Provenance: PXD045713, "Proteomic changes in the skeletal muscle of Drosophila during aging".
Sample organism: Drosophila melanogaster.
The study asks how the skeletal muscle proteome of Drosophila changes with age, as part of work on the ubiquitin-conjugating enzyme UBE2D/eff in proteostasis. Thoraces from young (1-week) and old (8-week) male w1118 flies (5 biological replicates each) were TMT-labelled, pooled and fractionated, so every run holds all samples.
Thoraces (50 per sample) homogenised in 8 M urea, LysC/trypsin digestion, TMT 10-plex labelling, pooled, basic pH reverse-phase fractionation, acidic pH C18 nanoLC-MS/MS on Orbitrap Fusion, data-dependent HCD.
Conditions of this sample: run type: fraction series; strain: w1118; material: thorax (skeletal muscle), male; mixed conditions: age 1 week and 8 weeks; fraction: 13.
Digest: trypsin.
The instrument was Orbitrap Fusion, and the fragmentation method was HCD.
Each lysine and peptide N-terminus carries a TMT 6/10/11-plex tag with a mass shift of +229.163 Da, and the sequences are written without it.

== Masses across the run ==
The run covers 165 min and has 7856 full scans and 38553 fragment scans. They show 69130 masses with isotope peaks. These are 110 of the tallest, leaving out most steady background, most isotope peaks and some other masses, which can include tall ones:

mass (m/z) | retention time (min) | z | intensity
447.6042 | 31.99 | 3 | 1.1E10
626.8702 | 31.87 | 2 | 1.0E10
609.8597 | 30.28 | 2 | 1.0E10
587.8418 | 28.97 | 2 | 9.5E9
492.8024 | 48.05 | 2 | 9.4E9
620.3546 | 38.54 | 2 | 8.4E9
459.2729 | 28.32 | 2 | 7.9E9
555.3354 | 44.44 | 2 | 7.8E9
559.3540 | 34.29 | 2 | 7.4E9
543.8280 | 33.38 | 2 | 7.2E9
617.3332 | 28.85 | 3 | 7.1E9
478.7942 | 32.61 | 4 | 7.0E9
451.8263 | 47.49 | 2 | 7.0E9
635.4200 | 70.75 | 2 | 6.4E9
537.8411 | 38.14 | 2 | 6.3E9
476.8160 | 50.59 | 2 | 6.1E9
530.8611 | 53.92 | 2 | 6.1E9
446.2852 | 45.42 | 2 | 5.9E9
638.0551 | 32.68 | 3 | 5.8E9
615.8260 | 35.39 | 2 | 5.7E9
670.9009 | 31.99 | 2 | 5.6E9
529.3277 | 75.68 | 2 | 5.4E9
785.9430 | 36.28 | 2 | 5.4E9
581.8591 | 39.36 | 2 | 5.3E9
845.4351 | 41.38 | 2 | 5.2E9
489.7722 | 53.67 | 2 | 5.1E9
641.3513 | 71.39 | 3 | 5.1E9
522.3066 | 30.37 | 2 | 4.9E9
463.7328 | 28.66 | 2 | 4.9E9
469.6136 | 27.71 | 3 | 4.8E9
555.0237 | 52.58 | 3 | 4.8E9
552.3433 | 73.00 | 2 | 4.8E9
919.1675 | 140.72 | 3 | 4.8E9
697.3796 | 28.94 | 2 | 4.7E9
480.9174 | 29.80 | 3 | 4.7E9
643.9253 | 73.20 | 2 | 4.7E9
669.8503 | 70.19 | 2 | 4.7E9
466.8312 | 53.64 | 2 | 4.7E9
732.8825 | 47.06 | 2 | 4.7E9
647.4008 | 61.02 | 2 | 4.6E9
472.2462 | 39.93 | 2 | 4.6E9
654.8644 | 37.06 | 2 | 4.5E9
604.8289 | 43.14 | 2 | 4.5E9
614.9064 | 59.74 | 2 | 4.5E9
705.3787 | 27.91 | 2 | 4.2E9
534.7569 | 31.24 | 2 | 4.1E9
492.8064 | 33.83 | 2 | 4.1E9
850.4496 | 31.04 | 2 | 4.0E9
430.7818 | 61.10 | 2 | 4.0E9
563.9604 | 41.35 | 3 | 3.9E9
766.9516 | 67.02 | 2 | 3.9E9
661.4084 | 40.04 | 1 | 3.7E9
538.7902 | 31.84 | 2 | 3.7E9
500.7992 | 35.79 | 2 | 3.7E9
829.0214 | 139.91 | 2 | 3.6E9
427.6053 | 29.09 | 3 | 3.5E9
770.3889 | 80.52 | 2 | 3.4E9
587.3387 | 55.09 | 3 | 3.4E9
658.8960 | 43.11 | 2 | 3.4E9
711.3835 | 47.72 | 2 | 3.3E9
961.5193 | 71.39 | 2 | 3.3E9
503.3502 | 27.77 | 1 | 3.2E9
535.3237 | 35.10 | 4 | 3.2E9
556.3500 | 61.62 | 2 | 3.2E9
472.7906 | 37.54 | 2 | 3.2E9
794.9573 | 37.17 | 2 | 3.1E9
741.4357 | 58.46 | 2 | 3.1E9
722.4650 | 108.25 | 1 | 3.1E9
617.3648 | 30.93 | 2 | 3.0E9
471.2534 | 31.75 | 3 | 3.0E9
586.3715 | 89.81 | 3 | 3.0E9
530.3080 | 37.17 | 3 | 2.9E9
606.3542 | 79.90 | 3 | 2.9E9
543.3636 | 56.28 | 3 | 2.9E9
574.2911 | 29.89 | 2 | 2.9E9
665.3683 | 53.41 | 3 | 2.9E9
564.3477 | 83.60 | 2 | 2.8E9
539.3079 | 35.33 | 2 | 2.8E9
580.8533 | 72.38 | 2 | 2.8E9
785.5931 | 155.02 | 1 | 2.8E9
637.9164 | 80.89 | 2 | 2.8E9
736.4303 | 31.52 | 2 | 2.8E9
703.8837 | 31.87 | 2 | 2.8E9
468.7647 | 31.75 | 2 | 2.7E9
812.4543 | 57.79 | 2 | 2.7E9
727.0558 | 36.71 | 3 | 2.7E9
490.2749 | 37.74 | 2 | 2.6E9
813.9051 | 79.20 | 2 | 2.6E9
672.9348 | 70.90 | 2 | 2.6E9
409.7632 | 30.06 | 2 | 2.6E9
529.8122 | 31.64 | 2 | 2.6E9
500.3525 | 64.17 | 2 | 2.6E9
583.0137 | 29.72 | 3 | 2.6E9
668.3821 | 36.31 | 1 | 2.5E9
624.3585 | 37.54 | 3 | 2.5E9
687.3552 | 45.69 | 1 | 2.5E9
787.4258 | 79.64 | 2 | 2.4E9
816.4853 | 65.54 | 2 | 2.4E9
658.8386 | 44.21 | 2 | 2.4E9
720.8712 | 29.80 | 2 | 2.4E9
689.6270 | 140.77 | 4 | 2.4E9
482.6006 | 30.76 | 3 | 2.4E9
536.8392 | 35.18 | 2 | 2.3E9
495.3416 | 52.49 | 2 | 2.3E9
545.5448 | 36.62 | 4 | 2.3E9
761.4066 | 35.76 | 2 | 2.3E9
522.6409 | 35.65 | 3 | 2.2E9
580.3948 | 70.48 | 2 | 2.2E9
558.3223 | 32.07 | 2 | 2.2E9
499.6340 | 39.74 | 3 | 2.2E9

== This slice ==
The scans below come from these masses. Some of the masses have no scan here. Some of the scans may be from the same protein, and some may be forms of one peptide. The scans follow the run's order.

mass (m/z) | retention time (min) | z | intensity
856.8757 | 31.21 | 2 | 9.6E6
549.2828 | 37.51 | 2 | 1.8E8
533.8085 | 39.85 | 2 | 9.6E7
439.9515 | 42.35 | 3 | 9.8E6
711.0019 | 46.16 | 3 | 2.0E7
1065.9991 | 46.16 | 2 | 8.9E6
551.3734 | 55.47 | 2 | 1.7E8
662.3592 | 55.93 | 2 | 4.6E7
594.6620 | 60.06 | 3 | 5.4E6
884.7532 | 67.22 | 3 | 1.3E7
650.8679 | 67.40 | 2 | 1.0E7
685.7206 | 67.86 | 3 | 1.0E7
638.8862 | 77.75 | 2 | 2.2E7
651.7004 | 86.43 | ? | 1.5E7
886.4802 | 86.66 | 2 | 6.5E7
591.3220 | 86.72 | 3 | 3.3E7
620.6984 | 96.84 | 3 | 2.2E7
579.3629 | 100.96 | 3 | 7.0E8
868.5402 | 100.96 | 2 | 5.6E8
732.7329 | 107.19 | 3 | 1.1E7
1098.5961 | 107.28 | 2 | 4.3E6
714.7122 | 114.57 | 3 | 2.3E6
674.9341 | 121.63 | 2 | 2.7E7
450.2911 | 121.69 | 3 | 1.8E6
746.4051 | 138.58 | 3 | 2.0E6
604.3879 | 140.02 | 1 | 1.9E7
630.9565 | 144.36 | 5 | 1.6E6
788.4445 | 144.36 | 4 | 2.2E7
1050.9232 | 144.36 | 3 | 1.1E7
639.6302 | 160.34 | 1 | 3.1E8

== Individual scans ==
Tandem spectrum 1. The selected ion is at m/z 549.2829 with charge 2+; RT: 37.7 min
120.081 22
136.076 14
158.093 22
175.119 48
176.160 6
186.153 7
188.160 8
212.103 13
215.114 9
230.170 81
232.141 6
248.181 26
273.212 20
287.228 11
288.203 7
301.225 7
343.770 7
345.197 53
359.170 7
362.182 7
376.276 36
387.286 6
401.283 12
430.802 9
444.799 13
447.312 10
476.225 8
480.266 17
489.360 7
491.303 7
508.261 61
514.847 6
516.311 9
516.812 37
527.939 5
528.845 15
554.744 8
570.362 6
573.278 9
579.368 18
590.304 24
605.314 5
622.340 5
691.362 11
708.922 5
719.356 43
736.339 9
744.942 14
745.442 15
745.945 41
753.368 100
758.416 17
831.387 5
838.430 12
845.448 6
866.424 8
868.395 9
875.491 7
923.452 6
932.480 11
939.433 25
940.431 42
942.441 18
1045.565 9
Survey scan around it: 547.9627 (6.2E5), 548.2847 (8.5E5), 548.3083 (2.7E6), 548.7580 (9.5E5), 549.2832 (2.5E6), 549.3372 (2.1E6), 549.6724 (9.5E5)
Peptide call: DYPNFGR (secure, 99%)
Protein: Rhythmically expressed gene 2 protein (Reg-2, Q94915)
Marked peaks:
mz,ion
175.119,y1 +R
232.141,y2 +G
590.304,y5 +PNF
753.368,y6 +Y
345.197,b1 +D
508.261,b2 +Y
605.314,b3 +P
719.356,b4 +N
866.424,b5 +F
923.452,b6 +G
158.093,y1-NH3
215.114,y2-NH3
362.182,y3-NH3
476.225,y4-NH3
573.278,y5-NH3
736.339,y6-NH3
480.266,a2
691.362,a4
838.430,a5
212.103,PN internal
359.170,PNF internal
120.081,imm(F)
136.076,imm(Y)
230.170,cleaved tag

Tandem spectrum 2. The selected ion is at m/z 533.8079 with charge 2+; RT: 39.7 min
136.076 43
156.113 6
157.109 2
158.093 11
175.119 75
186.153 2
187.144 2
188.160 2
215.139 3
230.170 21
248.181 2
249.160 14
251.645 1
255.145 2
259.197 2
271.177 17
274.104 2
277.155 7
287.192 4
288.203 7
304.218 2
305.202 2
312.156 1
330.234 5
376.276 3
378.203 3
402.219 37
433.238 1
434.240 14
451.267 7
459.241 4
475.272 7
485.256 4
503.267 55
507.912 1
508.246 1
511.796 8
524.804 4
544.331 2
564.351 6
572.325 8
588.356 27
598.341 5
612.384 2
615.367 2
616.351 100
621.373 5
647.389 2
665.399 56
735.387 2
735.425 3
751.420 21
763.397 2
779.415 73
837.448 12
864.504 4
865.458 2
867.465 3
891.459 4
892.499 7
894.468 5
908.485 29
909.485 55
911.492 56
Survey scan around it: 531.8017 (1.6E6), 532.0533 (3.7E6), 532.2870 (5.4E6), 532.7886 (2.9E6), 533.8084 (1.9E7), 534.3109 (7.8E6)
Peptide call: GDTIYIR (secure, 99%)
Protein: CAP, isoform AE (CAP, A0A6M3Q762)
Marked peaks:
mz,ion
175.119,y1 +R
288.203,y2 +I
451.267,y3 +Y
564.351,y4 +I
665.399,y5 +T
287.192,b1 +G
402.219,b2 +D
503.267,b3 +T
616.351,b4 +I
779.415,b5 +Y
892.499,b6 +I
157.109,y1-H2O
158.093,y1-NH3
271.177,y2-NH3
434.240,y3-NH3
647.389,y5-H2O
763.397,y6-NH3
485.256,b3-H2O
598.341,b4-H2O
259.197,a1
475.272,a3
588.356,a4
751.420,a5
864.504,a6
524.804,p-H2O++
187.144,TI-CO internal
215.139,TI internal
249.160,IY-CO internal
277.155,IY internal
378.203,TIY internal
136.076,imm(Y)
230.170,cleaved tag

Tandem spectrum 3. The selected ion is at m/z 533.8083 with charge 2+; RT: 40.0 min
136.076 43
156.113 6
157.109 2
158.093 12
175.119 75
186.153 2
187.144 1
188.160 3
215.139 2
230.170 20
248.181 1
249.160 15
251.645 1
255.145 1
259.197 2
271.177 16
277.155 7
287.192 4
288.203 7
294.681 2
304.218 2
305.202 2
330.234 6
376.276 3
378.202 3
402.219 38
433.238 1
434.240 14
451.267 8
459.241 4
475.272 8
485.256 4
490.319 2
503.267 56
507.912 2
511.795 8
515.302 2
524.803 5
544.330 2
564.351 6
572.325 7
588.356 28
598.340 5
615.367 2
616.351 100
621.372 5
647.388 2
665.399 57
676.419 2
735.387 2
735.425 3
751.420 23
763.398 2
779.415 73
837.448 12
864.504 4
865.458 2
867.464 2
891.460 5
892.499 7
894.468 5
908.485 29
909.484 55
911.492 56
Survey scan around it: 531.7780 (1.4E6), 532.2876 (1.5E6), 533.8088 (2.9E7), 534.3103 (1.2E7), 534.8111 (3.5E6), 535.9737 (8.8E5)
Same precursor as scan 2 and at about the same time. The peaks in common include scan 2's b4, b5, b6, y1, y2, y3, y4 and y5.
Peptide call: GDTIYIR (secure, 99%)
Protein: CAP, isoform AE (CAP, A0A6M3Q762)
Marked peaks:
mz,ion
175.119,y1 +R
288.203,y2 +I
451.267,y3 +Y
564.351,y4 +I
665.399,y5 +T
287.192,b1 +G
402.219,b2 +D
503.267,b3 +T
616.351,b4 +I
779.415,b5 +Y
892.499,b6 +I
157.109,y1-H2O
158.093,y1-NH3
271.177,y2-NH3
434.240,y3-NH3
647.388,y5-H2O
763.398,y6-NH3
485.256,b3-H2O
598.340,b4-H2O
259.197,a1
475.272,a3
588.356,a4
751.420,a5
864.504,a6
524.803,p-H2O++
187.144,TI-CO internal
215.139,TI internal
249.160,IY-CO internal
277.155,IY internal
378.202,TIY internal
136.076,imm(Y)
230.170,cleaved tag

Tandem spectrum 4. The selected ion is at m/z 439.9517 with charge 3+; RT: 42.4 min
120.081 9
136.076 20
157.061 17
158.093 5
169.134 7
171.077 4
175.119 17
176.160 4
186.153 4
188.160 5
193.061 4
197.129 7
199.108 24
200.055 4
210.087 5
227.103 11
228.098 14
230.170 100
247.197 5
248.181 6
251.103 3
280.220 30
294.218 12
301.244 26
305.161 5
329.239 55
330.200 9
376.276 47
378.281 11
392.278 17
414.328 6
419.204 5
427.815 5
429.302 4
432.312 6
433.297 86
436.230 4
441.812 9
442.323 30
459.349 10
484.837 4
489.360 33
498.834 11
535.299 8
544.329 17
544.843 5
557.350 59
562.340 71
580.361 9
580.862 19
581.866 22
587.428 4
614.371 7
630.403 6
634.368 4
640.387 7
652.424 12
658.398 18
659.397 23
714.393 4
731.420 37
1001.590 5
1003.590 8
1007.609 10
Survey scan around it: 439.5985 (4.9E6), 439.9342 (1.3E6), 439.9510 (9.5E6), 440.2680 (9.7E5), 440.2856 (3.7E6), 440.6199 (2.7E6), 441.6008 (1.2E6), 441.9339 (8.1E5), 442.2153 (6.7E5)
Peptide call: KPVVNFR (secure, 99%)
Protein: UDP-glucuronosyltransferase (Ugt35B1, Q9XYN3)
Marked peaks:
mz,ion
175.119,y1 +R
436.230,y3 +NF
535.299,y4 +V
634.368,y5 +V
731.420,y6 +P
587.428,b1 +K
294.218,b1++
392.278,b3++ +PV
441.812,b4++ +V
498.834,b5++ +N
158.093,y1-NH3
305.161,y2-NH3
419.204,y3-NH3
714.393,y6-NH3
433.297,b4-NH3++
120.081,imm(F)
230.170,cleaved tag

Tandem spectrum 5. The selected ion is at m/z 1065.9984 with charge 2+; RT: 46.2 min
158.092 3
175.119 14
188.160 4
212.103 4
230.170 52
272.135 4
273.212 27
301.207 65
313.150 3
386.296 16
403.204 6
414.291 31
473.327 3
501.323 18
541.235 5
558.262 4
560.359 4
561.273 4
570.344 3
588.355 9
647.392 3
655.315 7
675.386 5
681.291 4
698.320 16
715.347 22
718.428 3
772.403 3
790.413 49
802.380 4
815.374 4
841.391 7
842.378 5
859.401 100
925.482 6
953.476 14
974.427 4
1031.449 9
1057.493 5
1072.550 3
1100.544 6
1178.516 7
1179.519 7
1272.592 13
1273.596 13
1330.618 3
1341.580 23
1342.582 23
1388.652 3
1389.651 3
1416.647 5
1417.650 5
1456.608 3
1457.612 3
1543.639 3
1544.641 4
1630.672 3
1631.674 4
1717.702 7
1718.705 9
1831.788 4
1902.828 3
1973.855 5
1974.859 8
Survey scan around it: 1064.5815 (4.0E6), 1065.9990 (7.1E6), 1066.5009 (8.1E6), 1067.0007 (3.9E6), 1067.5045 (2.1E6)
Peptide call: AISSSDYFGDGSPGGTGGNR (secure, 99%)
Protein: ADP-ribosylation factor GTPase activating protein 3, isoform H (ArfGAP3, A8JNX0)
Marked peaks:
mz,ion
175.119,y1 +R
403.204,y4 +GGN
561.273,y6 +GT
715.347,y8 +PG
802.380,y9 +S
859.401,y10 +G
974.427,y11 +D
1031.449,y12 +G
1178.516,y13 +F
1341.580,y14 +Y
1456.608,y15 +D
1543.639,y16 +S
1630.672,y17 +S
1717.702,y18 +S
301.207,b1 +A
414.291,b2 +I
501.323,b3 +S
588.355,b4 +S
675.386,b5 +S
790.413,b6 +D
953.476,b7 +Y
1100.544,b8 +F
1272.592,b10 +GD
1416.647,b12 +GS
158.092,y1-NH3
272.135,y2-NH3
698.320,y8-NH3
841.391,y10-H2O
842.378,y10-NH3
570.344,b4-H2O
772.403,b6-H2O
273.212,a1
386.296,a2
473.327,a3
560.359,a4
647.392,a5
925.482,a7
1072.550,a8
1388.652,a12
1057.493,p-NH3++
212.103,PGG internal
313.150,PGGT internal
230.170,cleaved tag
1179.519,y13 M+1
1273.596,b10 M+1
1342.582,y14 M+1
1389.651,a12 M+1
1417.650,b12 M+1
1457.612,y15 M+1
1544.641,y16 M+1
1631.674,y17 M+1
1718.705,y18 M+1

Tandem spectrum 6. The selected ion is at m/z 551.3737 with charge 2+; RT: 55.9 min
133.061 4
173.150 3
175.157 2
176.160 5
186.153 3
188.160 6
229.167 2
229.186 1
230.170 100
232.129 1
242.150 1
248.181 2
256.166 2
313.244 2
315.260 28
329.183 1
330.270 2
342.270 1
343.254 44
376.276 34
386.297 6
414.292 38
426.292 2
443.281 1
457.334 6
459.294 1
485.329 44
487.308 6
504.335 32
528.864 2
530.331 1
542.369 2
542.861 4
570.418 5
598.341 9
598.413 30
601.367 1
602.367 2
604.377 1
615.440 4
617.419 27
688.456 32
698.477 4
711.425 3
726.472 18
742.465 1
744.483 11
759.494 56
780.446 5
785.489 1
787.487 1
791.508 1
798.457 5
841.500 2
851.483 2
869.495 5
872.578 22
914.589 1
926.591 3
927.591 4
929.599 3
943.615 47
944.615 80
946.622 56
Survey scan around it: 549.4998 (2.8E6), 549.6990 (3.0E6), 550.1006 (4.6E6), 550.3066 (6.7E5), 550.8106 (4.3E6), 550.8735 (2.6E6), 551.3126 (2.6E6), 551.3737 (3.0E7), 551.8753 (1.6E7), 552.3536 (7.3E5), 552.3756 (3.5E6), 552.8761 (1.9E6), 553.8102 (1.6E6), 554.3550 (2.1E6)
Peptide call: no confident match

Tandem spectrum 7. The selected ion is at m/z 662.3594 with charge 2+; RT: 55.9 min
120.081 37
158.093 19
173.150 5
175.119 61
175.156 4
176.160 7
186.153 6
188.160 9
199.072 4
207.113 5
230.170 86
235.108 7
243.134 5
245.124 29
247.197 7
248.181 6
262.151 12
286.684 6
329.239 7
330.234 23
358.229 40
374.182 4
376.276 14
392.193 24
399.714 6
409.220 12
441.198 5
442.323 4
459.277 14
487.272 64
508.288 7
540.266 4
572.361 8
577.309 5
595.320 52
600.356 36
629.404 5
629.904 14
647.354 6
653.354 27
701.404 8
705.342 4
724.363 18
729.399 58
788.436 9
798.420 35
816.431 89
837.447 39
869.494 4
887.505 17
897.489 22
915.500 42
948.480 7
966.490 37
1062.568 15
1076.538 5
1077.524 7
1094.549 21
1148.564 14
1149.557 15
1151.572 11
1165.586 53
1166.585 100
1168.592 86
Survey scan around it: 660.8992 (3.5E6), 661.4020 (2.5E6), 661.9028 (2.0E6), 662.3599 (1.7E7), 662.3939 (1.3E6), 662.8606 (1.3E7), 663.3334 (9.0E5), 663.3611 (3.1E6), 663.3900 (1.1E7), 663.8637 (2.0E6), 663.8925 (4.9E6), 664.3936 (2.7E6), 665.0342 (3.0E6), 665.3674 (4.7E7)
Peptide call: QEIESVFSR (secure, 99%)
Protein: ADP-ribosylation factor GTPase activating protein 3, isoform H (ArfGAP3, A8JNX0)
Marked peaks:
mz,ion
175.119,y1 +R
262.151,y2 +S
409.220,y3 +F
508.288,y4 +V
595.320,y5 +S
724.363,y6 +E
837.447,y7 +I
966.490,y8 +E
358.229,b1 +Q
487.272,b2 +E
600.356,b3 +I
729.399,b4 +E
816.431,b5 +S
915.500,b6 +V
1062.568,b7 +F
158.093,y1-NH3
245.124,y2-NH3
392.193,y3-NH3
577.309,y5-H2O
948.480,y8-H2O
798.420,b5-H2O
897.489,b6-H2O
330.234,a1
459.277,a2
572.361,a3
701.404,a4
788.436,a5
887.505,a6
653.354,p-H2O++
207.113,FS-CO internal
235.108,FS internal
243.134,EI internal
120.081,imm(F)
230.170,cleaved tag

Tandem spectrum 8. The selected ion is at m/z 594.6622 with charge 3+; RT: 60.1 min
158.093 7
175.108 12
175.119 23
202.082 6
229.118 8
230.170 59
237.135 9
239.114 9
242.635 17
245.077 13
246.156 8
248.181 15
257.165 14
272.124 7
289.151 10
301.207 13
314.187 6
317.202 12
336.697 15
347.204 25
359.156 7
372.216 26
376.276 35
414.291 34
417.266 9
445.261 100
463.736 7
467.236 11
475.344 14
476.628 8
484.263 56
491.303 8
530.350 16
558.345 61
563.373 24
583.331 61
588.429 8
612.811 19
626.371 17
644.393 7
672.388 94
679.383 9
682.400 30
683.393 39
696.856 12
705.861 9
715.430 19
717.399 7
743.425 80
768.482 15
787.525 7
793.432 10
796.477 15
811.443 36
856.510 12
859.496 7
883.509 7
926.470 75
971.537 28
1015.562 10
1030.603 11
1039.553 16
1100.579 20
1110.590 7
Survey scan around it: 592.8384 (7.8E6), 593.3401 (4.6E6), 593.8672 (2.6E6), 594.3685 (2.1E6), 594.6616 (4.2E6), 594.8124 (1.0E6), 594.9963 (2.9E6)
Peptide call: SQINALDEVVHTAR (secure, 99%)
Protein: Yuri gagarin, isoform B (yuri, Q9V435)
Marked peaks:
mz,ion
175.119,y1 +R
246.156,y2 +A
347.204,y3 +T
484.263,y4 +H
242.635,y4++
583.331,y5 +V
682.400,y6 +V
811.443,y7 +E
926.470,y8 +D
463.736,y8++
1039.553,y9 +L
1110.590,y10 +A
317.202,b1 +S
445.261,b2 +Q
558.345,b3 +I
672.388,b4 +N
743.425,b5 +A
856.510,b6 +L
971.537,b7 +D
1100.579,b8 +E
158.093,y1-NH3
467.236,y4-NH3
793.432,y7-H2O
417.266,a2
530.350,a3
644.393,a4
715.430,a5
229.118,LD internal
237.135,VH internal
239.114,HT internal
245.077,DE internal
230.170,cleaved tag

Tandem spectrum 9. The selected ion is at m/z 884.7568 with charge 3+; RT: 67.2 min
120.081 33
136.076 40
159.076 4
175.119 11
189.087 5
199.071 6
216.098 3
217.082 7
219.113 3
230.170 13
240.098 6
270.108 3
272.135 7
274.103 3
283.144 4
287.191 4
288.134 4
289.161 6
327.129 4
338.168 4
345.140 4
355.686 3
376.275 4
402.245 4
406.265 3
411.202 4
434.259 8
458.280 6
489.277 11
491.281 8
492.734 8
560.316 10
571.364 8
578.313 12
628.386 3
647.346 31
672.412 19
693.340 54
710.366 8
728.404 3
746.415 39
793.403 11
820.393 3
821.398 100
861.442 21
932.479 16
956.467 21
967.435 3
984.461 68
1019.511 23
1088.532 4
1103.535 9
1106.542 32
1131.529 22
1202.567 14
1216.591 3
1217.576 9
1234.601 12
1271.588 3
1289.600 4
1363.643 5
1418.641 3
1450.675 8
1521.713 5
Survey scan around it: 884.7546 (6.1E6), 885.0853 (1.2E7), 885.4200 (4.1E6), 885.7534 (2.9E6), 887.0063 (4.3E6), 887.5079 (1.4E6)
Peptide call: GFGSDQYFASEQSSADVSASLNR (probable, 90%)
Protein: ADP-ribosylation factor GTPase activating protein 3, isoform H (ArfGAP3, A8JNX0)
Marked peaks:
mz,ion
175.119,y1 +R
289.161,y2 +N
402.245,y3 +L
489.277,y4 +S
560.316,y5 +A
647.346,y6 +S
746.415,y7 +V
861.442,y8 +D
932.479,y9 +A
1019.511,y10 +S
1106.542,y11 +S
1234.601,y12 +Q
1363.643,y13 +E
1450.675,y14 +S
1521.713,y15 +A
287.191,b1 +G
434.259,b2 +F
491.281,b3 +G
578.313,b4 +S
693.340,b5 +D
821.398,b6 +Q
984.461,b7 +Y
1131.529,b8 +F
1202.567,b9 +A
1289.600,b10 +S
1418.641,b11 +E
272.135,y2-NH3
728.404,y7-H2O
1088.532,y11-H2O
1216.591,y12-H2O
1217.576,y12-NH3
967.435,b7-NH3
1271.588,b10-H2O
406.265,a2
793.403,a6
956.467,a7
1103.535,a8
159.076,AS internal
189.087,SE-CO internal
199.071,SE-H2O internal
216.098,QS internal
217.082,SE internal
219.113,FA internal
274.103,SAD internal
327.129,SEQ-H2O internal
345.140,SEQ internal
120.081,imm(F)
136.076,imm(Y)
230.170,cleaved tag

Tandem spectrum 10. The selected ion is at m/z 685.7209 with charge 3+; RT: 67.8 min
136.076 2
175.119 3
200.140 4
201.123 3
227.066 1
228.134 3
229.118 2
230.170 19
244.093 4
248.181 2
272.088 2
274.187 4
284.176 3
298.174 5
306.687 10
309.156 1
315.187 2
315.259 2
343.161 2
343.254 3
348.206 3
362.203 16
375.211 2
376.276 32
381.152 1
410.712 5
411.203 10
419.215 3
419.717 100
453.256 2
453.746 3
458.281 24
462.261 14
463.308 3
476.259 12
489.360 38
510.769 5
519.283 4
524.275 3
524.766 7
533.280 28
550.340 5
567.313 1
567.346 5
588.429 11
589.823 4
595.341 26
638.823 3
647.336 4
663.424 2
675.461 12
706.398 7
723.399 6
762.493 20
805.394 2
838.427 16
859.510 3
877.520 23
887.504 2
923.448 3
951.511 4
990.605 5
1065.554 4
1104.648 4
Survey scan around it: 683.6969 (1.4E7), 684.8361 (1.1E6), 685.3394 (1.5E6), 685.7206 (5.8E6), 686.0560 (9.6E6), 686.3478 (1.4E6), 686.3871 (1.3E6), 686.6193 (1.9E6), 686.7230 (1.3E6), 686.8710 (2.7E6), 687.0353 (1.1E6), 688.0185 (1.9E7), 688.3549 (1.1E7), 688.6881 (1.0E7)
Peptide call: IDHQDINIDSSVLK (secure, 99%)
Protein: LP19506p (CG8997-RA, C6SUW6)
Marked peaks:
mz,ion
376.276,y1 +K
489.360,y2 +L
588.429,y3 +V
675.461,y4 +S
762.493,y5 +S
877.520,y6 +D
990.605,y7 +I
1104.648,y8 +N
343.254,b1 +I
458.281,b2 +D
595.341,b3 +H
298.174,b3++
723.399,b4 +Q
362.203,b4++
838.427,b5 +D
419.717,b5++
951.511,b6 +I
476.259,b6++
1065.554,b7 +N
533.280,b7++
589.823,b8++ +I
647.336,b9++ +D
859.510,y6-H2O
410.712,b5-H2O++
411.203,b5-NH3++
524.275,b7-H2O++
524.766,b7-NH3++
638.823,b9-NH3++
315.259,a1
567.346,a3
200.140,IN-CO internal
201.123,DI-CO internal
228.134,IN internal
229.118,DI internal
244.093,QD internal
343.161,DIN internal
381.152,DHQ internal
230.170,cleaved tag

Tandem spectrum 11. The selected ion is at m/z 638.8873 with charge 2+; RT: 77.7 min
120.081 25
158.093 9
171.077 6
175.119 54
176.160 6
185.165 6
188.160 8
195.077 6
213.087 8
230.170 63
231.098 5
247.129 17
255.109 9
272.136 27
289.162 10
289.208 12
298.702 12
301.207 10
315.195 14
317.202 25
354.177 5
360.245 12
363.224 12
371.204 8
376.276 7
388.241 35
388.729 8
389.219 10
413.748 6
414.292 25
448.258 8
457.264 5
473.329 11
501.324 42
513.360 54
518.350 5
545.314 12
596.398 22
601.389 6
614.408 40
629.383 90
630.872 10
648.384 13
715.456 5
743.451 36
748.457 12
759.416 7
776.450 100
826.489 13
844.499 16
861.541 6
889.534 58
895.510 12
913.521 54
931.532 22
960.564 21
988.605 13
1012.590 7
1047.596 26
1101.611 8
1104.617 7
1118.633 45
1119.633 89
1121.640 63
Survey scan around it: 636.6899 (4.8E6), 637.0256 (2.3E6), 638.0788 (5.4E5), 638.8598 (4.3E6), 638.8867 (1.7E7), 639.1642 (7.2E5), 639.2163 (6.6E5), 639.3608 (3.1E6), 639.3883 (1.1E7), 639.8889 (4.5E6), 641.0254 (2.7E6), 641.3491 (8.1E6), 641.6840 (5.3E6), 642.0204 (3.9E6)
Peptide call: SAIQFLVNR (probable, 90%)
Protein: AT13539p (BcDNA:AT13539, Q9VPP7)
Marked peaks:
mz,ion
175.119,y1 +R
289.162,y2 +N
648.384,y5 +FLV
388.729,y6++ +Q
960.564,y8 +AI
317.202,b1 +S
388.241,b2 +A
501.324,b3 +I
629.383,b4 +Q
776.450,b5 +F
889.534,b6 +L
988.605,b7 +V
158.093,y1-NH3
272.136,y2-NH3
371.204,y3-NH3
289.208,a1
360.245,a2
473.329,a3
601.389,a4
748.457,a5
861.541,a6
389.219,IQF internal
120.081,imm(F)
230.170,cleaved tag

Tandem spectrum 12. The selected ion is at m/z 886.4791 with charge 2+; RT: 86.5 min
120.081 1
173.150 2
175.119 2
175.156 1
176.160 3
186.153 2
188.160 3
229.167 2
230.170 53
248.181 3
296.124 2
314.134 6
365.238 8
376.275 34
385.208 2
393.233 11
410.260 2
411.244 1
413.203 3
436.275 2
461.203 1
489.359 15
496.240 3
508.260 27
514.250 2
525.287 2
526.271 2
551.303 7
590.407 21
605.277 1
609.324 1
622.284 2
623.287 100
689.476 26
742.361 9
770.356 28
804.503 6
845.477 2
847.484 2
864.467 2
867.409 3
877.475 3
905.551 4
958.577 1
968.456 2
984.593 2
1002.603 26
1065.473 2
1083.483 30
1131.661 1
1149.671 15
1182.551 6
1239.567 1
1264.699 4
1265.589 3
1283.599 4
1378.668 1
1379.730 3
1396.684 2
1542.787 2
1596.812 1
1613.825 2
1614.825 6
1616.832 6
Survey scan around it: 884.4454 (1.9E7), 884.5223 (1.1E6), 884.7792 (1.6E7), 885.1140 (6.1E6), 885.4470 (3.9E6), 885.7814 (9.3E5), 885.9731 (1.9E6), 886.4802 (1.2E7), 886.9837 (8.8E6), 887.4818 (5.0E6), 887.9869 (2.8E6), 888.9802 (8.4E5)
Peptide call: YDDFPTDVTLK (secure, 99%)
Protein: CAP, isoform AE (CAP, A0A6M3Q762)
Marked peaks:
mz,ion
376.275,y1 +K
489.359,y2 +L
590.407,y3 +T
689.476,y4 +V
804.503,y5 +D
905.551,y6 +T
1002.603,y7 +P
1149.671,y8 +F
1264.699,y9 +D
1379.730,y10 +D
393.233,b1 +Y
508.260,b2 +D
623.287,b3 +D
770.356,b4 +F
867.409,b5 +P
968.456,b6 +T
1083.483,b7 +D
1182.551,b8 +V
1283.599,b9 +T
1396.684,b10 +L
984.593,y7-H2O
1131.661,y8-H2O
605.277,b3-H2O
1065.473,b7-H2O
1265.589,b9-H2O
1378.668,b10-H2O
365.238,a1
742.361,a4
877.475,p-H2O++
296.124,PTD-H2O internal
314.134,PTD internal
413.203,PTDV internal
461.203,DFPT internal
514.250,PTDVT internal
120.081,imm(F)
230.170,cleaved tag

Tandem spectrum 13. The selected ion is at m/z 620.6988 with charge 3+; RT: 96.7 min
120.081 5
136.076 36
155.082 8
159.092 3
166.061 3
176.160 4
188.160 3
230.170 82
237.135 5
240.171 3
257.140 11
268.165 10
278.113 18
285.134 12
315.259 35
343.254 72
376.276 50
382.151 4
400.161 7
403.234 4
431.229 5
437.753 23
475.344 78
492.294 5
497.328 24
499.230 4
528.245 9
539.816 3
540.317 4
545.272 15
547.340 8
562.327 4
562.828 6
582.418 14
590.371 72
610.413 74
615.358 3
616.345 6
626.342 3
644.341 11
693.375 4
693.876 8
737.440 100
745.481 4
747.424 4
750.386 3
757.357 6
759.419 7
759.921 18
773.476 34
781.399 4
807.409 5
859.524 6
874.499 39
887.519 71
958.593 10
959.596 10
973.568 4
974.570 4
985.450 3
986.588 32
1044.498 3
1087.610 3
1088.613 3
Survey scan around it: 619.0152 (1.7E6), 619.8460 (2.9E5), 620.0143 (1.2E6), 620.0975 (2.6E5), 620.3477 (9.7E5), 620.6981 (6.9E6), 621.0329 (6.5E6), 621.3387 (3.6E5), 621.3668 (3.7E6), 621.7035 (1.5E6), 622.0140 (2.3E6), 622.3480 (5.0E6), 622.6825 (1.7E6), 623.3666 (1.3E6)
Peptide call: IPGIYNVHFDVK (secure, 99%)
Protein: AT13539p (BcDNA:AT13539, Q9VPP7)
Marked peaks:
mz,ion
376.276,y1 +K
475.344,y2 +V
590.371,y3 +D
737.440,y4 +F
874.499,y5 +H
437.753,y5++
973.568,y6 +V
1087.610,y7 +N
759.419,y11++
343.254,b1 +I
497.328,b3 +PG
610.413,b4 +I
773.476,b5 +Y
887.519,b6 +N
986.588,b7 +V
562.327,b8++ +H
693.375,b10++ +FD
315.259,a1
582.418,a4
745.481,a5
859.524,a6
958.593,a7
155.082,PG internal
237.135,VH internal
257.140,HF-CO internal
268.165,PGI internal
278.113,YN internal
285.134,HF internal
400.161,HFD internal
431.229,PGIY internal
499.230,VHFD internal
545.272,PGIYN internal
644.341,PGIYNV internal
120.081,imm(F)
136.076,imm(Y)
230.170,cleaved tag
959.596,a7 M+1
974.570,y6 M+1
1088.613,y7 M+1

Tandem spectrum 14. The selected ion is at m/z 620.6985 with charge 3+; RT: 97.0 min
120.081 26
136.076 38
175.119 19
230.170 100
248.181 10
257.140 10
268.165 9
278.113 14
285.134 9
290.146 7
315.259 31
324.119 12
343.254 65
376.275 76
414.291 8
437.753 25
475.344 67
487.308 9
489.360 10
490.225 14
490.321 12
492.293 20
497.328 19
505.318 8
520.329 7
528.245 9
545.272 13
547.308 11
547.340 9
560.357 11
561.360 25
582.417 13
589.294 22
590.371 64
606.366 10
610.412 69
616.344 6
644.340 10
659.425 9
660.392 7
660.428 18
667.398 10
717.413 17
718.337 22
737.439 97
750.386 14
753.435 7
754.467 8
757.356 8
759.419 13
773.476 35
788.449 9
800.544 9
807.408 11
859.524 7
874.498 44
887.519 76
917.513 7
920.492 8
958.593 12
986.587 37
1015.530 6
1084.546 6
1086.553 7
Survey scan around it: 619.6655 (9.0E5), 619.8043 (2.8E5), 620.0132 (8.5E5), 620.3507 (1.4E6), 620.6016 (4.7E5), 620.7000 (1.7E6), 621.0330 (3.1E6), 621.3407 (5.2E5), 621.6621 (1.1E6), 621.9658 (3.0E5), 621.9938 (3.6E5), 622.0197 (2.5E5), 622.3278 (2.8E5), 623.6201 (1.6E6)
Same precursor as scan 13 and at about the same time. Shared peaks include that scan's b7, y1, y2, y3, y4, y5, y5++ and y11++.
Peptide call: IPGIYNVHFDVK (secure, 99%)
Protein: AT13539p (BcDNA:AT13539, Q9VPP7)
Marked peaks:
mz,ion
376.275,y1 +K
475.344,y2 +V
590.371,y3 +D
737.439,y4 +F
874.498,y5 +H
437.753,y5++
759.419,y11++
343.254,b1 +I
497.328,b3 +PG
610.412,b4 +I
773.476,b5 +Y
887.519,b6 +N
986.587,b7 +V
315.259,a1
582.417,a4
859.524,a6
958.593,a7
257.140,HF-CO internal
268.165,PGI internal
278.113,YN internal
285.134,HF internal
545.272,PGIYN internal
644.340,PGIYNV internal
120.081,imm(F)
136.076,imm(Y)
230.170,cleaved tag

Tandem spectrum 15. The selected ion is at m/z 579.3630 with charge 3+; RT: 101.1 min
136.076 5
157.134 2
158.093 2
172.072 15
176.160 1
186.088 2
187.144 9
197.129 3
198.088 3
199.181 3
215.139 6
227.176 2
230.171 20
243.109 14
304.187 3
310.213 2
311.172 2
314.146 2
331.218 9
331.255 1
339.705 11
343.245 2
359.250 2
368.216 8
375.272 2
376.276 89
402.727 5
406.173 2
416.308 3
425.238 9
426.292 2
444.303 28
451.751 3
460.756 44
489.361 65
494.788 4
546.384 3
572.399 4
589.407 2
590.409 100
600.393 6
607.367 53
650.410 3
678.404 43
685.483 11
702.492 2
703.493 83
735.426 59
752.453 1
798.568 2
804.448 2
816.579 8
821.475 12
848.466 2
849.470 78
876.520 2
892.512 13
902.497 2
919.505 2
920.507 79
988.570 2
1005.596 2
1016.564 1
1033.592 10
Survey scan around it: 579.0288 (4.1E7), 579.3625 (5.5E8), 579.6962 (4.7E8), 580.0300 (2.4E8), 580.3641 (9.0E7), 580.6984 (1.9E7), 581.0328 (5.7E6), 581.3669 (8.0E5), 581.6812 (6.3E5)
Peptide call: TIYAGNAILTLK (secure, 99%)
Protein: LD07532p (wal, Q7KLW5)
Marked peaks:
mz,ion
376.276,y1 +K
489.361,y2 +L
590.409,y3 +T
703.493,y4 +L
816.579,y5 +I
331.218,b1 +T
444.303,b2 +I
607.367,b3 +Y
678.404,b4 +A
735.426,b5 +G
849.470,b6 +N
920.507,b7 +A
1033.592,b8 +I
359.250,y1-NH3
572.399,y3-H2O
685.483,y4-H2O
343.245,y4-H2O++
798.568,y5-H2O
426.292,b2-H2O
902.497,b7-H2O
1016.564,b8-NH3
416.308,a2
650.410,a4
821.475,a6
892.512,a7
1005.596,a8
158.093,NA-CO internal
172.072,GN internal
186.088,NA internal
187.144,LT-CO internal
197.129,LT-H2O internal
199.181,IL-CO internal
215.139,LT internal
227.176,IL internal
243.109,AGN internal
314.146,AGNA internal
406.173,YAGN internal
136.076,imm(Y)
230.171,cleaved tag

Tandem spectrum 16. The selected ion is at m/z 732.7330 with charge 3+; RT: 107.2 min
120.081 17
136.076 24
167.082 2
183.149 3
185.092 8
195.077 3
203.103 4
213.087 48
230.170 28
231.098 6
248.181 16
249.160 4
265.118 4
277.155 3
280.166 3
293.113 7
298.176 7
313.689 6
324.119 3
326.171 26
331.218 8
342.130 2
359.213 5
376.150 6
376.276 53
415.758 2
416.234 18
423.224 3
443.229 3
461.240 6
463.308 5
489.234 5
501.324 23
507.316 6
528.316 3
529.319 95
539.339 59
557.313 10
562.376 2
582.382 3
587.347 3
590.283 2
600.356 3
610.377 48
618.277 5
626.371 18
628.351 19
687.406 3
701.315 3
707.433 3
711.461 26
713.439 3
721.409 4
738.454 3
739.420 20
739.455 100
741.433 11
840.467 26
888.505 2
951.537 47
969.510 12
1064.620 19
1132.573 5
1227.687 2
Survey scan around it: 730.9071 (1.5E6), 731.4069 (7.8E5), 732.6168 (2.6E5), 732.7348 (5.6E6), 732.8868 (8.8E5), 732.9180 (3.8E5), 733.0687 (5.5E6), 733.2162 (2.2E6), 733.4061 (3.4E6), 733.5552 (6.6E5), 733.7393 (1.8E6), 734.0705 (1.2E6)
Peptide call: EGIPIPDLYETEAYK (secure, 99%)
Protein: SD01848p (CPT2, Q8MQY1)
Marked peaks:
mz,ion
376.276,y1 +K
539.339,y2 +Y
610.377,y3 +A
739.420,y4 +E
840.467,y5 +T
969.510,y6 +E
1132.573,y7 +Y
359.213,b1 +E
416.234,b2 +G
529.319,b3 +I
626.371,b4 +P
739.455,b5 +I
951.537,b7 +PD
1064.620,b8 +L
1227.687,b9 +Y
721.409,y4-H2O
331.218,a1
501.324,a3
711.461,a5
185.092,PD-CO internal
203.103,ET-CO internal
213.087,PD internal
231.098,ET internal
249.160,LY-CO internal
265.118,YE-CO internal
277.155,LY internal
293.113,YE internal
326.171,IPD internal
423.224,PIPD internal
489.234,PDLY internal
618.277,PDLYE internal
136.076,imm(Y)
230.170,cleaved tag

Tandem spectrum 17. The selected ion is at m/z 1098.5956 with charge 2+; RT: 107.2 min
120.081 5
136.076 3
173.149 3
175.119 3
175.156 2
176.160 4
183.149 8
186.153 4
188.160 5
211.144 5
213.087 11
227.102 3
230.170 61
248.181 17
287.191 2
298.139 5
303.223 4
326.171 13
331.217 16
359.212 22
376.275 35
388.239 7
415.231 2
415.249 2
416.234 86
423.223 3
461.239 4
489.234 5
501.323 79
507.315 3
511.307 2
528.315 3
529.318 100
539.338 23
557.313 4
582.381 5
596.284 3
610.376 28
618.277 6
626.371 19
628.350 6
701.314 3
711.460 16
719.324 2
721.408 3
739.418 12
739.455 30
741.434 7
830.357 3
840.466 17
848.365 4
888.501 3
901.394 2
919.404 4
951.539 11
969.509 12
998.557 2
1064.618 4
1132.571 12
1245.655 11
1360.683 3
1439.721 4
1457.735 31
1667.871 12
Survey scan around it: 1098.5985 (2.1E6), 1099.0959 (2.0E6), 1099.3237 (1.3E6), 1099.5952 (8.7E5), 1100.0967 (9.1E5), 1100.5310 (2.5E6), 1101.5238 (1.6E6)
The same neutral mass as scan 16, in a different charge state and at about the same time. Recurring here: scan 16's b8, y1, y2, y3, y4, y5, y6 and y7.
Peptide call: EGIPIPDLYETEAYK (secure, 99%)
Protein: SD01848p (CPT2, Q8MQY1)
Marked peaks:
mz,ion
376.275,y1 +K
539.338,y2 +Y
610.376,y3 +A
739.418,y4 +E
840.466,y5 +T
969.509,y6 +E
1132.571,y7 +Y
1245.655,y8 +L
1360.683,y9 +D
1457.735,y10 +P
1667.871,y12 +PI
359.212,b1 +E
416.234,b2 +G
529.318,b3 +I
626.371,b4 +P
739.455,b5 +I
951.539,b7 +PD
1064.618,b8 +L
721.408,y4-H2O
1439.721,y10-H2O
511.307,b3-H2O
331.217,a1
388.239,a2
501.323,a3
711.460,a5
183.149,IP-CO internal
211.144,IP internal
213.087,PD internal
326.171,IPD internal
423.223,PIPD internal
489.234,PDLY internal
618.277,PDLYE internal
719.324,PDLYET internal
136.076,imm(Y)
230.170,cleaved tag

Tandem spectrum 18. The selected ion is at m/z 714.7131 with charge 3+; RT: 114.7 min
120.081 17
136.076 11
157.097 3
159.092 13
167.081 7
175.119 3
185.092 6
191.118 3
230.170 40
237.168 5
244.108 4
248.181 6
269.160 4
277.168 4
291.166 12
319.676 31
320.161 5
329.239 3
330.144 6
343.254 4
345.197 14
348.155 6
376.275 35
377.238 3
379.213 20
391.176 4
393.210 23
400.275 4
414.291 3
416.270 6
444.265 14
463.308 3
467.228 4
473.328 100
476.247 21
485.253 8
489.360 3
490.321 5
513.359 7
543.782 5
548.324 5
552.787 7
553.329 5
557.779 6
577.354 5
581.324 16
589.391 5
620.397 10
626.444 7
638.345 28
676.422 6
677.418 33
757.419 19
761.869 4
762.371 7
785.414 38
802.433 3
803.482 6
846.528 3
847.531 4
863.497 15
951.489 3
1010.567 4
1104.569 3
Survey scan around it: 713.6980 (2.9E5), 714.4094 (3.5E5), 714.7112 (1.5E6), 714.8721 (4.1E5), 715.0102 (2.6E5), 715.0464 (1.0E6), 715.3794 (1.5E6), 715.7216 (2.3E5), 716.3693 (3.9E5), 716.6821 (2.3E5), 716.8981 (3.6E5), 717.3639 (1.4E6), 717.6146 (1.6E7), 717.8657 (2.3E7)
Peptide call: DVHGFPSYFWGFPK (secure, 99%)
Protein: GDP-fucose protein O-fucosyltransferase 1 (O-fut1, Q9V6X7)
Marked peaks:
mz,ion
376.275,y1 +K
473.328,y2 +P
237.168,y2++
620.397,y3 +F
677.418,y4 +G
863.497,y5 +W
1010.567,y6 +F
345.197,b1 +D
444.265,b2 +V
581.324,b3 +H
291.166,b3++
638.345,b4 +G
319.676,b4++
785.414,b5 +F
393.210,b5++
485.253,b7++ +PS
761.869,b11++
951.489,b7-H2O
476.247,b7-H2O++
557.779,b8-H2O++
416.270,a2
553.329,a3
757.419,a5
157.097,PS-CO internal
167.081,PS-H2O internal
185.092,PS internal
244.108,WG internal
330.144,PSY-H2O internal
348.155,PSY internal
391.176,FWG internal
120.081,imm(F)
136.076,imm(Y)
159.092,imm(W)
230.170,cleaved tag

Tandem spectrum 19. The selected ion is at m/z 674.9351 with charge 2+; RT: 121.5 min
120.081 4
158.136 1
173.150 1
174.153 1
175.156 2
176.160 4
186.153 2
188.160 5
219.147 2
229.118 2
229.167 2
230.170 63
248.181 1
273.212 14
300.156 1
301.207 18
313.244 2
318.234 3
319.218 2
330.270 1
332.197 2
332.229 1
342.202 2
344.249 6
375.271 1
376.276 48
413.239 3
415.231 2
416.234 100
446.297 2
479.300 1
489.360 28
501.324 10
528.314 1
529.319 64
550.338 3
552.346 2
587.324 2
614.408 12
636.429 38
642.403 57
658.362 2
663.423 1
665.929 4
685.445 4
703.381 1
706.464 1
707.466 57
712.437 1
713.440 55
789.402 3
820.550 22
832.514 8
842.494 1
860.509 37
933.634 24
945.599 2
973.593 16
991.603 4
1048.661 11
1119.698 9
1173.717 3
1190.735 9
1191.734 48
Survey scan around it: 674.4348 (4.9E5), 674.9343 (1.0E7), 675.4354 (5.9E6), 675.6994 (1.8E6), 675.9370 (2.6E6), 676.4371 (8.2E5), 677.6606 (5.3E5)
Peptide call: ADLIAFLK (secure, 99%)
Protein: Cytochrome c-1 (Cyt-c-d, P04657)
Marked peaks:
mz,ion
376.276,y1 +K
489.360,y2 +L
636.429,y3 +F
707.466,y4 +A
820.550,y5 +I
933.634,y6 +L
1048.661,y7 +D
301.207,b1 +A
416.234,b2 +D
529.319,b3 +L
642.403,b4 +I
713.440,b5 +A
860.509,b6 +F
973.593,b7 +L
842.494,b6-H2O
273.212,a1
501.324,a3
614.408,a4
685.445,a5
832.514,a6
945.599,a7
665.929,p-H2O++
229.118,DL internal
332.197,IAF internal
342.202,DLI internal
413.239,DLIA internal
120.081,imm(F)
230.170,cleaved tag

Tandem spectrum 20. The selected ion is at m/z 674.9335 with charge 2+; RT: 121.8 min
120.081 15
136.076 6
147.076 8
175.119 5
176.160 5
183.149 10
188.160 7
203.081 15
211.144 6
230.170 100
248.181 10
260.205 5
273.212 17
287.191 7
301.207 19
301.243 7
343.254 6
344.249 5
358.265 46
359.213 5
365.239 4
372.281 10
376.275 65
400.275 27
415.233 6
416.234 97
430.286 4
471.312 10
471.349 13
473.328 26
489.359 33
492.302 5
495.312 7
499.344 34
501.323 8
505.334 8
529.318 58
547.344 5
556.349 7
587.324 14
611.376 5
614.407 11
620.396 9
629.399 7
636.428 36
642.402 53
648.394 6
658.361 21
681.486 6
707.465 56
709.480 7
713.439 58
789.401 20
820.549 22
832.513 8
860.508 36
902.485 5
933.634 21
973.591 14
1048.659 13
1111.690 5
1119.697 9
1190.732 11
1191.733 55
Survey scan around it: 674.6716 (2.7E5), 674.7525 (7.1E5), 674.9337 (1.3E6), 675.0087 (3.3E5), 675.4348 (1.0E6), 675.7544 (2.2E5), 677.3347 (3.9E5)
Same precursor as scan 19 and at about the same time. Shared peaks include that scan's b7, y1, y2, y3, y4, y5, y6 and y7.
Peptide call: ADLIAFLK (secure, 99%)
Protein: Cytochrome c-1 (Cyt-c-d, P04657)
Marked peaks:
mz,ion
376.275,y1 +K
489.359,y2 +L
636.428,y3 +F
707.465,y4 +A
820.549,y5 +I
933.634,y6 +L
1048.659,y7 +D
301.207,b1 +A
416.234,b2 +D
529.318,b3 +L
642.402,b4 +I
713.439,b5 +A
860.508,b6 +F
973.591,b7 +L
358.265,y1-H2O
471.349,y2-H2O
273.212,a1
501.323,a3
614.407,a4
832.513,a6
120.081,imm(F)
230.170,cleaved tag

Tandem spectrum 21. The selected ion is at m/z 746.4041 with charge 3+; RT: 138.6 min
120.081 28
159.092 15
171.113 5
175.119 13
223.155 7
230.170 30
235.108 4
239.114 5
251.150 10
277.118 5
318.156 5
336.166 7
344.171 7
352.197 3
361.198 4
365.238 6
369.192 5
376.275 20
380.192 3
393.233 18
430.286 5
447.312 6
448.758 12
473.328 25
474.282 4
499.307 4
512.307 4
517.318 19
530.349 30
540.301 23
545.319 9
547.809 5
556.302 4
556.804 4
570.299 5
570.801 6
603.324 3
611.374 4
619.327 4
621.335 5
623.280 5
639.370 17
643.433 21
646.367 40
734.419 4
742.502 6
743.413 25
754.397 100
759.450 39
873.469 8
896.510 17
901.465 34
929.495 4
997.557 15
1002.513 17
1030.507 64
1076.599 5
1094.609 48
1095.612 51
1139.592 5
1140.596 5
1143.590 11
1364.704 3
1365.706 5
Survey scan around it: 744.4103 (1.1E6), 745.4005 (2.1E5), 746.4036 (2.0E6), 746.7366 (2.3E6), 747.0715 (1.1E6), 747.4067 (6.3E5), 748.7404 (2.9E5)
Peptide call: YFVDFEIPTHLTALWR (secure, 99%)
Protein: Chloride intracellular channel Clic (Clic, Q9VY78)
Marked peaks:
mz,ion
175.119,y1 +R
361.198,y2 +W
474.282,y3 +L
545.319,y4 +A
646.367,y5 +T
759.450,y6 +L
896.510,y7 +H
448.758,y7++
997.557,y8 +T
1094.609,y9 +P
547.809,y9++
393.233,b1 +Y
540.301,b2 +F
639.370,b3 +V
754.397,b4 +D
901.465,b5 +F
1030.507,b6 +E
1143.590,b7 +I
344.171,y2-NH3
1076.599,y9-H2O
365.238,a1
512.307,a2
611.374,a3
873.469,a5
1002.513,a6
223.155,HL-CO internal
239.114,TH internal
251.150,HL internal
277.118,FE internal
318.156,PTH-H2O internal
336.166,PTH internal
352.197,THL internal
621.335,PTHLTA internal
120.081,imm(F)
159.092,imm(W)
230.170,cleaved tag
1095.612,y9 M+1

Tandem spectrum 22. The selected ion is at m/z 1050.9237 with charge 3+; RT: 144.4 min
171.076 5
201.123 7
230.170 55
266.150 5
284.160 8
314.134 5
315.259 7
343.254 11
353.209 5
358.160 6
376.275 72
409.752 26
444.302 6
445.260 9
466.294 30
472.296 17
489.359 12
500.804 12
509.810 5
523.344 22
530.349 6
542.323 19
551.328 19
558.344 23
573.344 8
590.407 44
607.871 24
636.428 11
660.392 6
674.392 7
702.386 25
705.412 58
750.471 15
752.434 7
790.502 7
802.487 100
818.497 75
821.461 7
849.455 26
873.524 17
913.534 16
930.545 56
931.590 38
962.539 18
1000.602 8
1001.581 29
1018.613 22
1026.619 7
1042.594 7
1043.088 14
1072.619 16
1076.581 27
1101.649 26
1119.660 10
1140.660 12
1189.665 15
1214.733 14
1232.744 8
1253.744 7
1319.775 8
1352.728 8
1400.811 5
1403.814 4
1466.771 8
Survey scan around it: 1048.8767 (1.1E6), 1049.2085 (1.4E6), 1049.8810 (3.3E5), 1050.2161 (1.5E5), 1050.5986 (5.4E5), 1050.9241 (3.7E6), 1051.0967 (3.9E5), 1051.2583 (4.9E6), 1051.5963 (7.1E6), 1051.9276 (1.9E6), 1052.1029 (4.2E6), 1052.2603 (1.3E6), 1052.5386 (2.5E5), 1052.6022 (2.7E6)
Peptide call: AGSIFILSTLSTTSLEDLAAGAPDTIK (secure, 99%)
Protein: (S)-2-hydroxy-acid oxidase (CG18003-RC, A1Z8D2)
Marked peaks:
mz,ion
376.275,y1 +K
489.359,y2 +I
590.407,y3 +T
802.487,y5 +PD
873.524,y6 +A
930.545,y7 +G
1001.581,y8 +A
1072.619,y9 +A
445.260,b3 +AGS
558.344,b4 +I
705.412,b5 +F
818.497,b6 +I
1018.613,b8 +LS
1119.660,b9 +T
1232.744,b10 +L
1319.775,b11 +S
1000.602,b8-H2O
1101.649,b9-H2O
1214.733,b10-H2O
530.349,a4
790.502,a6
201.123,SI internal
314.134,PDT internal
358.160,LED internal
230.170,cleaved tag

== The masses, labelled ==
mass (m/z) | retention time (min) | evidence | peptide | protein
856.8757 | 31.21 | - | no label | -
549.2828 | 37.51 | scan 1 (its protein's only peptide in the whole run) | DYPNFGR | Reg-2 (rests on one peptide)
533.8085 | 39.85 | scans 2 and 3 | GDTIYIR | CAP
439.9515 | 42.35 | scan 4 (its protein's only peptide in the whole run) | KPVVNFR | Ugt35B1 (rests on one peptide)
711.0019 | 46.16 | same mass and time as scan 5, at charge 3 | AISSSDYFGDGSPGGTGGNR | ArfGAP3
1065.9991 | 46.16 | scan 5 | AISSSDYFGDGSPGGTGGNR | ArfGAP3
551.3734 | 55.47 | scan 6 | no label | -
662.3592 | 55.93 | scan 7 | QEIESVFSR | ArfGAP3
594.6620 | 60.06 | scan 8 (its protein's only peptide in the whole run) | SQINALDEVVHTAR | yuri (rests on one peptide)
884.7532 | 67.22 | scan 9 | GFGSDQYFASEQSSADVSASLNR | ArfGAP3
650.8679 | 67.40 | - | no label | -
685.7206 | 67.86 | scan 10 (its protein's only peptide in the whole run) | IDHQDINIDSSVLK | LP19506p (C6SUW6) (rests on one peptide)
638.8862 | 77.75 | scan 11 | SAIQFLVNR | AT13539p (Q9VPP7)
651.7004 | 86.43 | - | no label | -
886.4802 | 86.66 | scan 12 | YDDFPTDVTLK | CAP
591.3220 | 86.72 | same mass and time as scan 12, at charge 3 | YDDFPTDVTLK | CAP
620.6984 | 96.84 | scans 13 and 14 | IPGIYNVHFDVK | AT13539p (Q9VPP7)
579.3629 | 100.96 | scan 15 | TIYAGNAILTLK | wal
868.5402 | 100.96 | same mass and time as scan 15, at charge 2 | TIYAGNAILTLK | wal
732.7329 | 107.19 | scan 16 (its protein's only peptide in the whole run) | EGIPIPDLYETEAYK | CPT2 (rests on one peptide)
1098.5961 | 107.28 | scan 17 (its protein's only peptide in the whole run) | EGIPIPDLYETEAYK | CPT2 (rests on one peptide)
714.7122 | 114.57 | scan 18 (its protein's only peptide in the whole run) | DVHGFPSYFWGFPK | O-fut1 (rests on one peptide)
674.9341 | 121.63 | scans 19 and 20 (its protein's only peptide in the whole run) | ADLIAFLK | Cyt-c-d (rests on one peptide)
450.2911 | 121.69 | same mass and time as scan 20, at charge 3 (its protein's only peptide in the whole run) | ADLIAFLK | Cyt-c-d (rests on one peptide)
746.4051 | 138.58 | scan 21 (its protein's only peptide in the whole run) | YFVDFEIPTHLTALWR | Clic (rests on one peptide)
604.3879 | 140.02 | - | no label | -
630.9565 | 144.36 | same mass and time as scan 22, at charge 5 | AGSIFILSTLSTTSLEDLAAGAPDTIK | (S)-2-hydroxy-acid oxidase (A1Z8D2)
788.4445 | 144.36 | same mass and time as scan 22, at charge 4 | AGSIFILSTLSTTSLEDLAAGAPDTIK | (S)-2-hydroxy-acid oxidase (A1Z8D2)
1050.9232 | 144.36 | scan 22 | AGSIFILSTLSTTSLEDLAAGAPDTIK | (S)-2-hydroxy-acid oxidase (A1Z8D2)
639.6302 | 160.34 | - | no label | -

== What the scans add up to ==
- Scans 2, 3 and 12: 2 peptides of CAP, isoform AE (CAP, A0A6M3Q762). These scans cover residues 2248-2258 and 2286-2292 of its 2519 residues.
- Scans 5, 7 and 9: 3 peptides of ADP-ribosylation factor GTPase activating protein 3, isoform H (ArfGAP3, A8JNX0). These scans cover residues 11-19, 458-480 and 486-505 of its 553 residues.
- Scans 11, 13 and 14: 2 peptides of AT13539p (BcDNA:AT13539, Q9VPP7). These scans cover residues 47-58 and 97-105 of its 141 residues.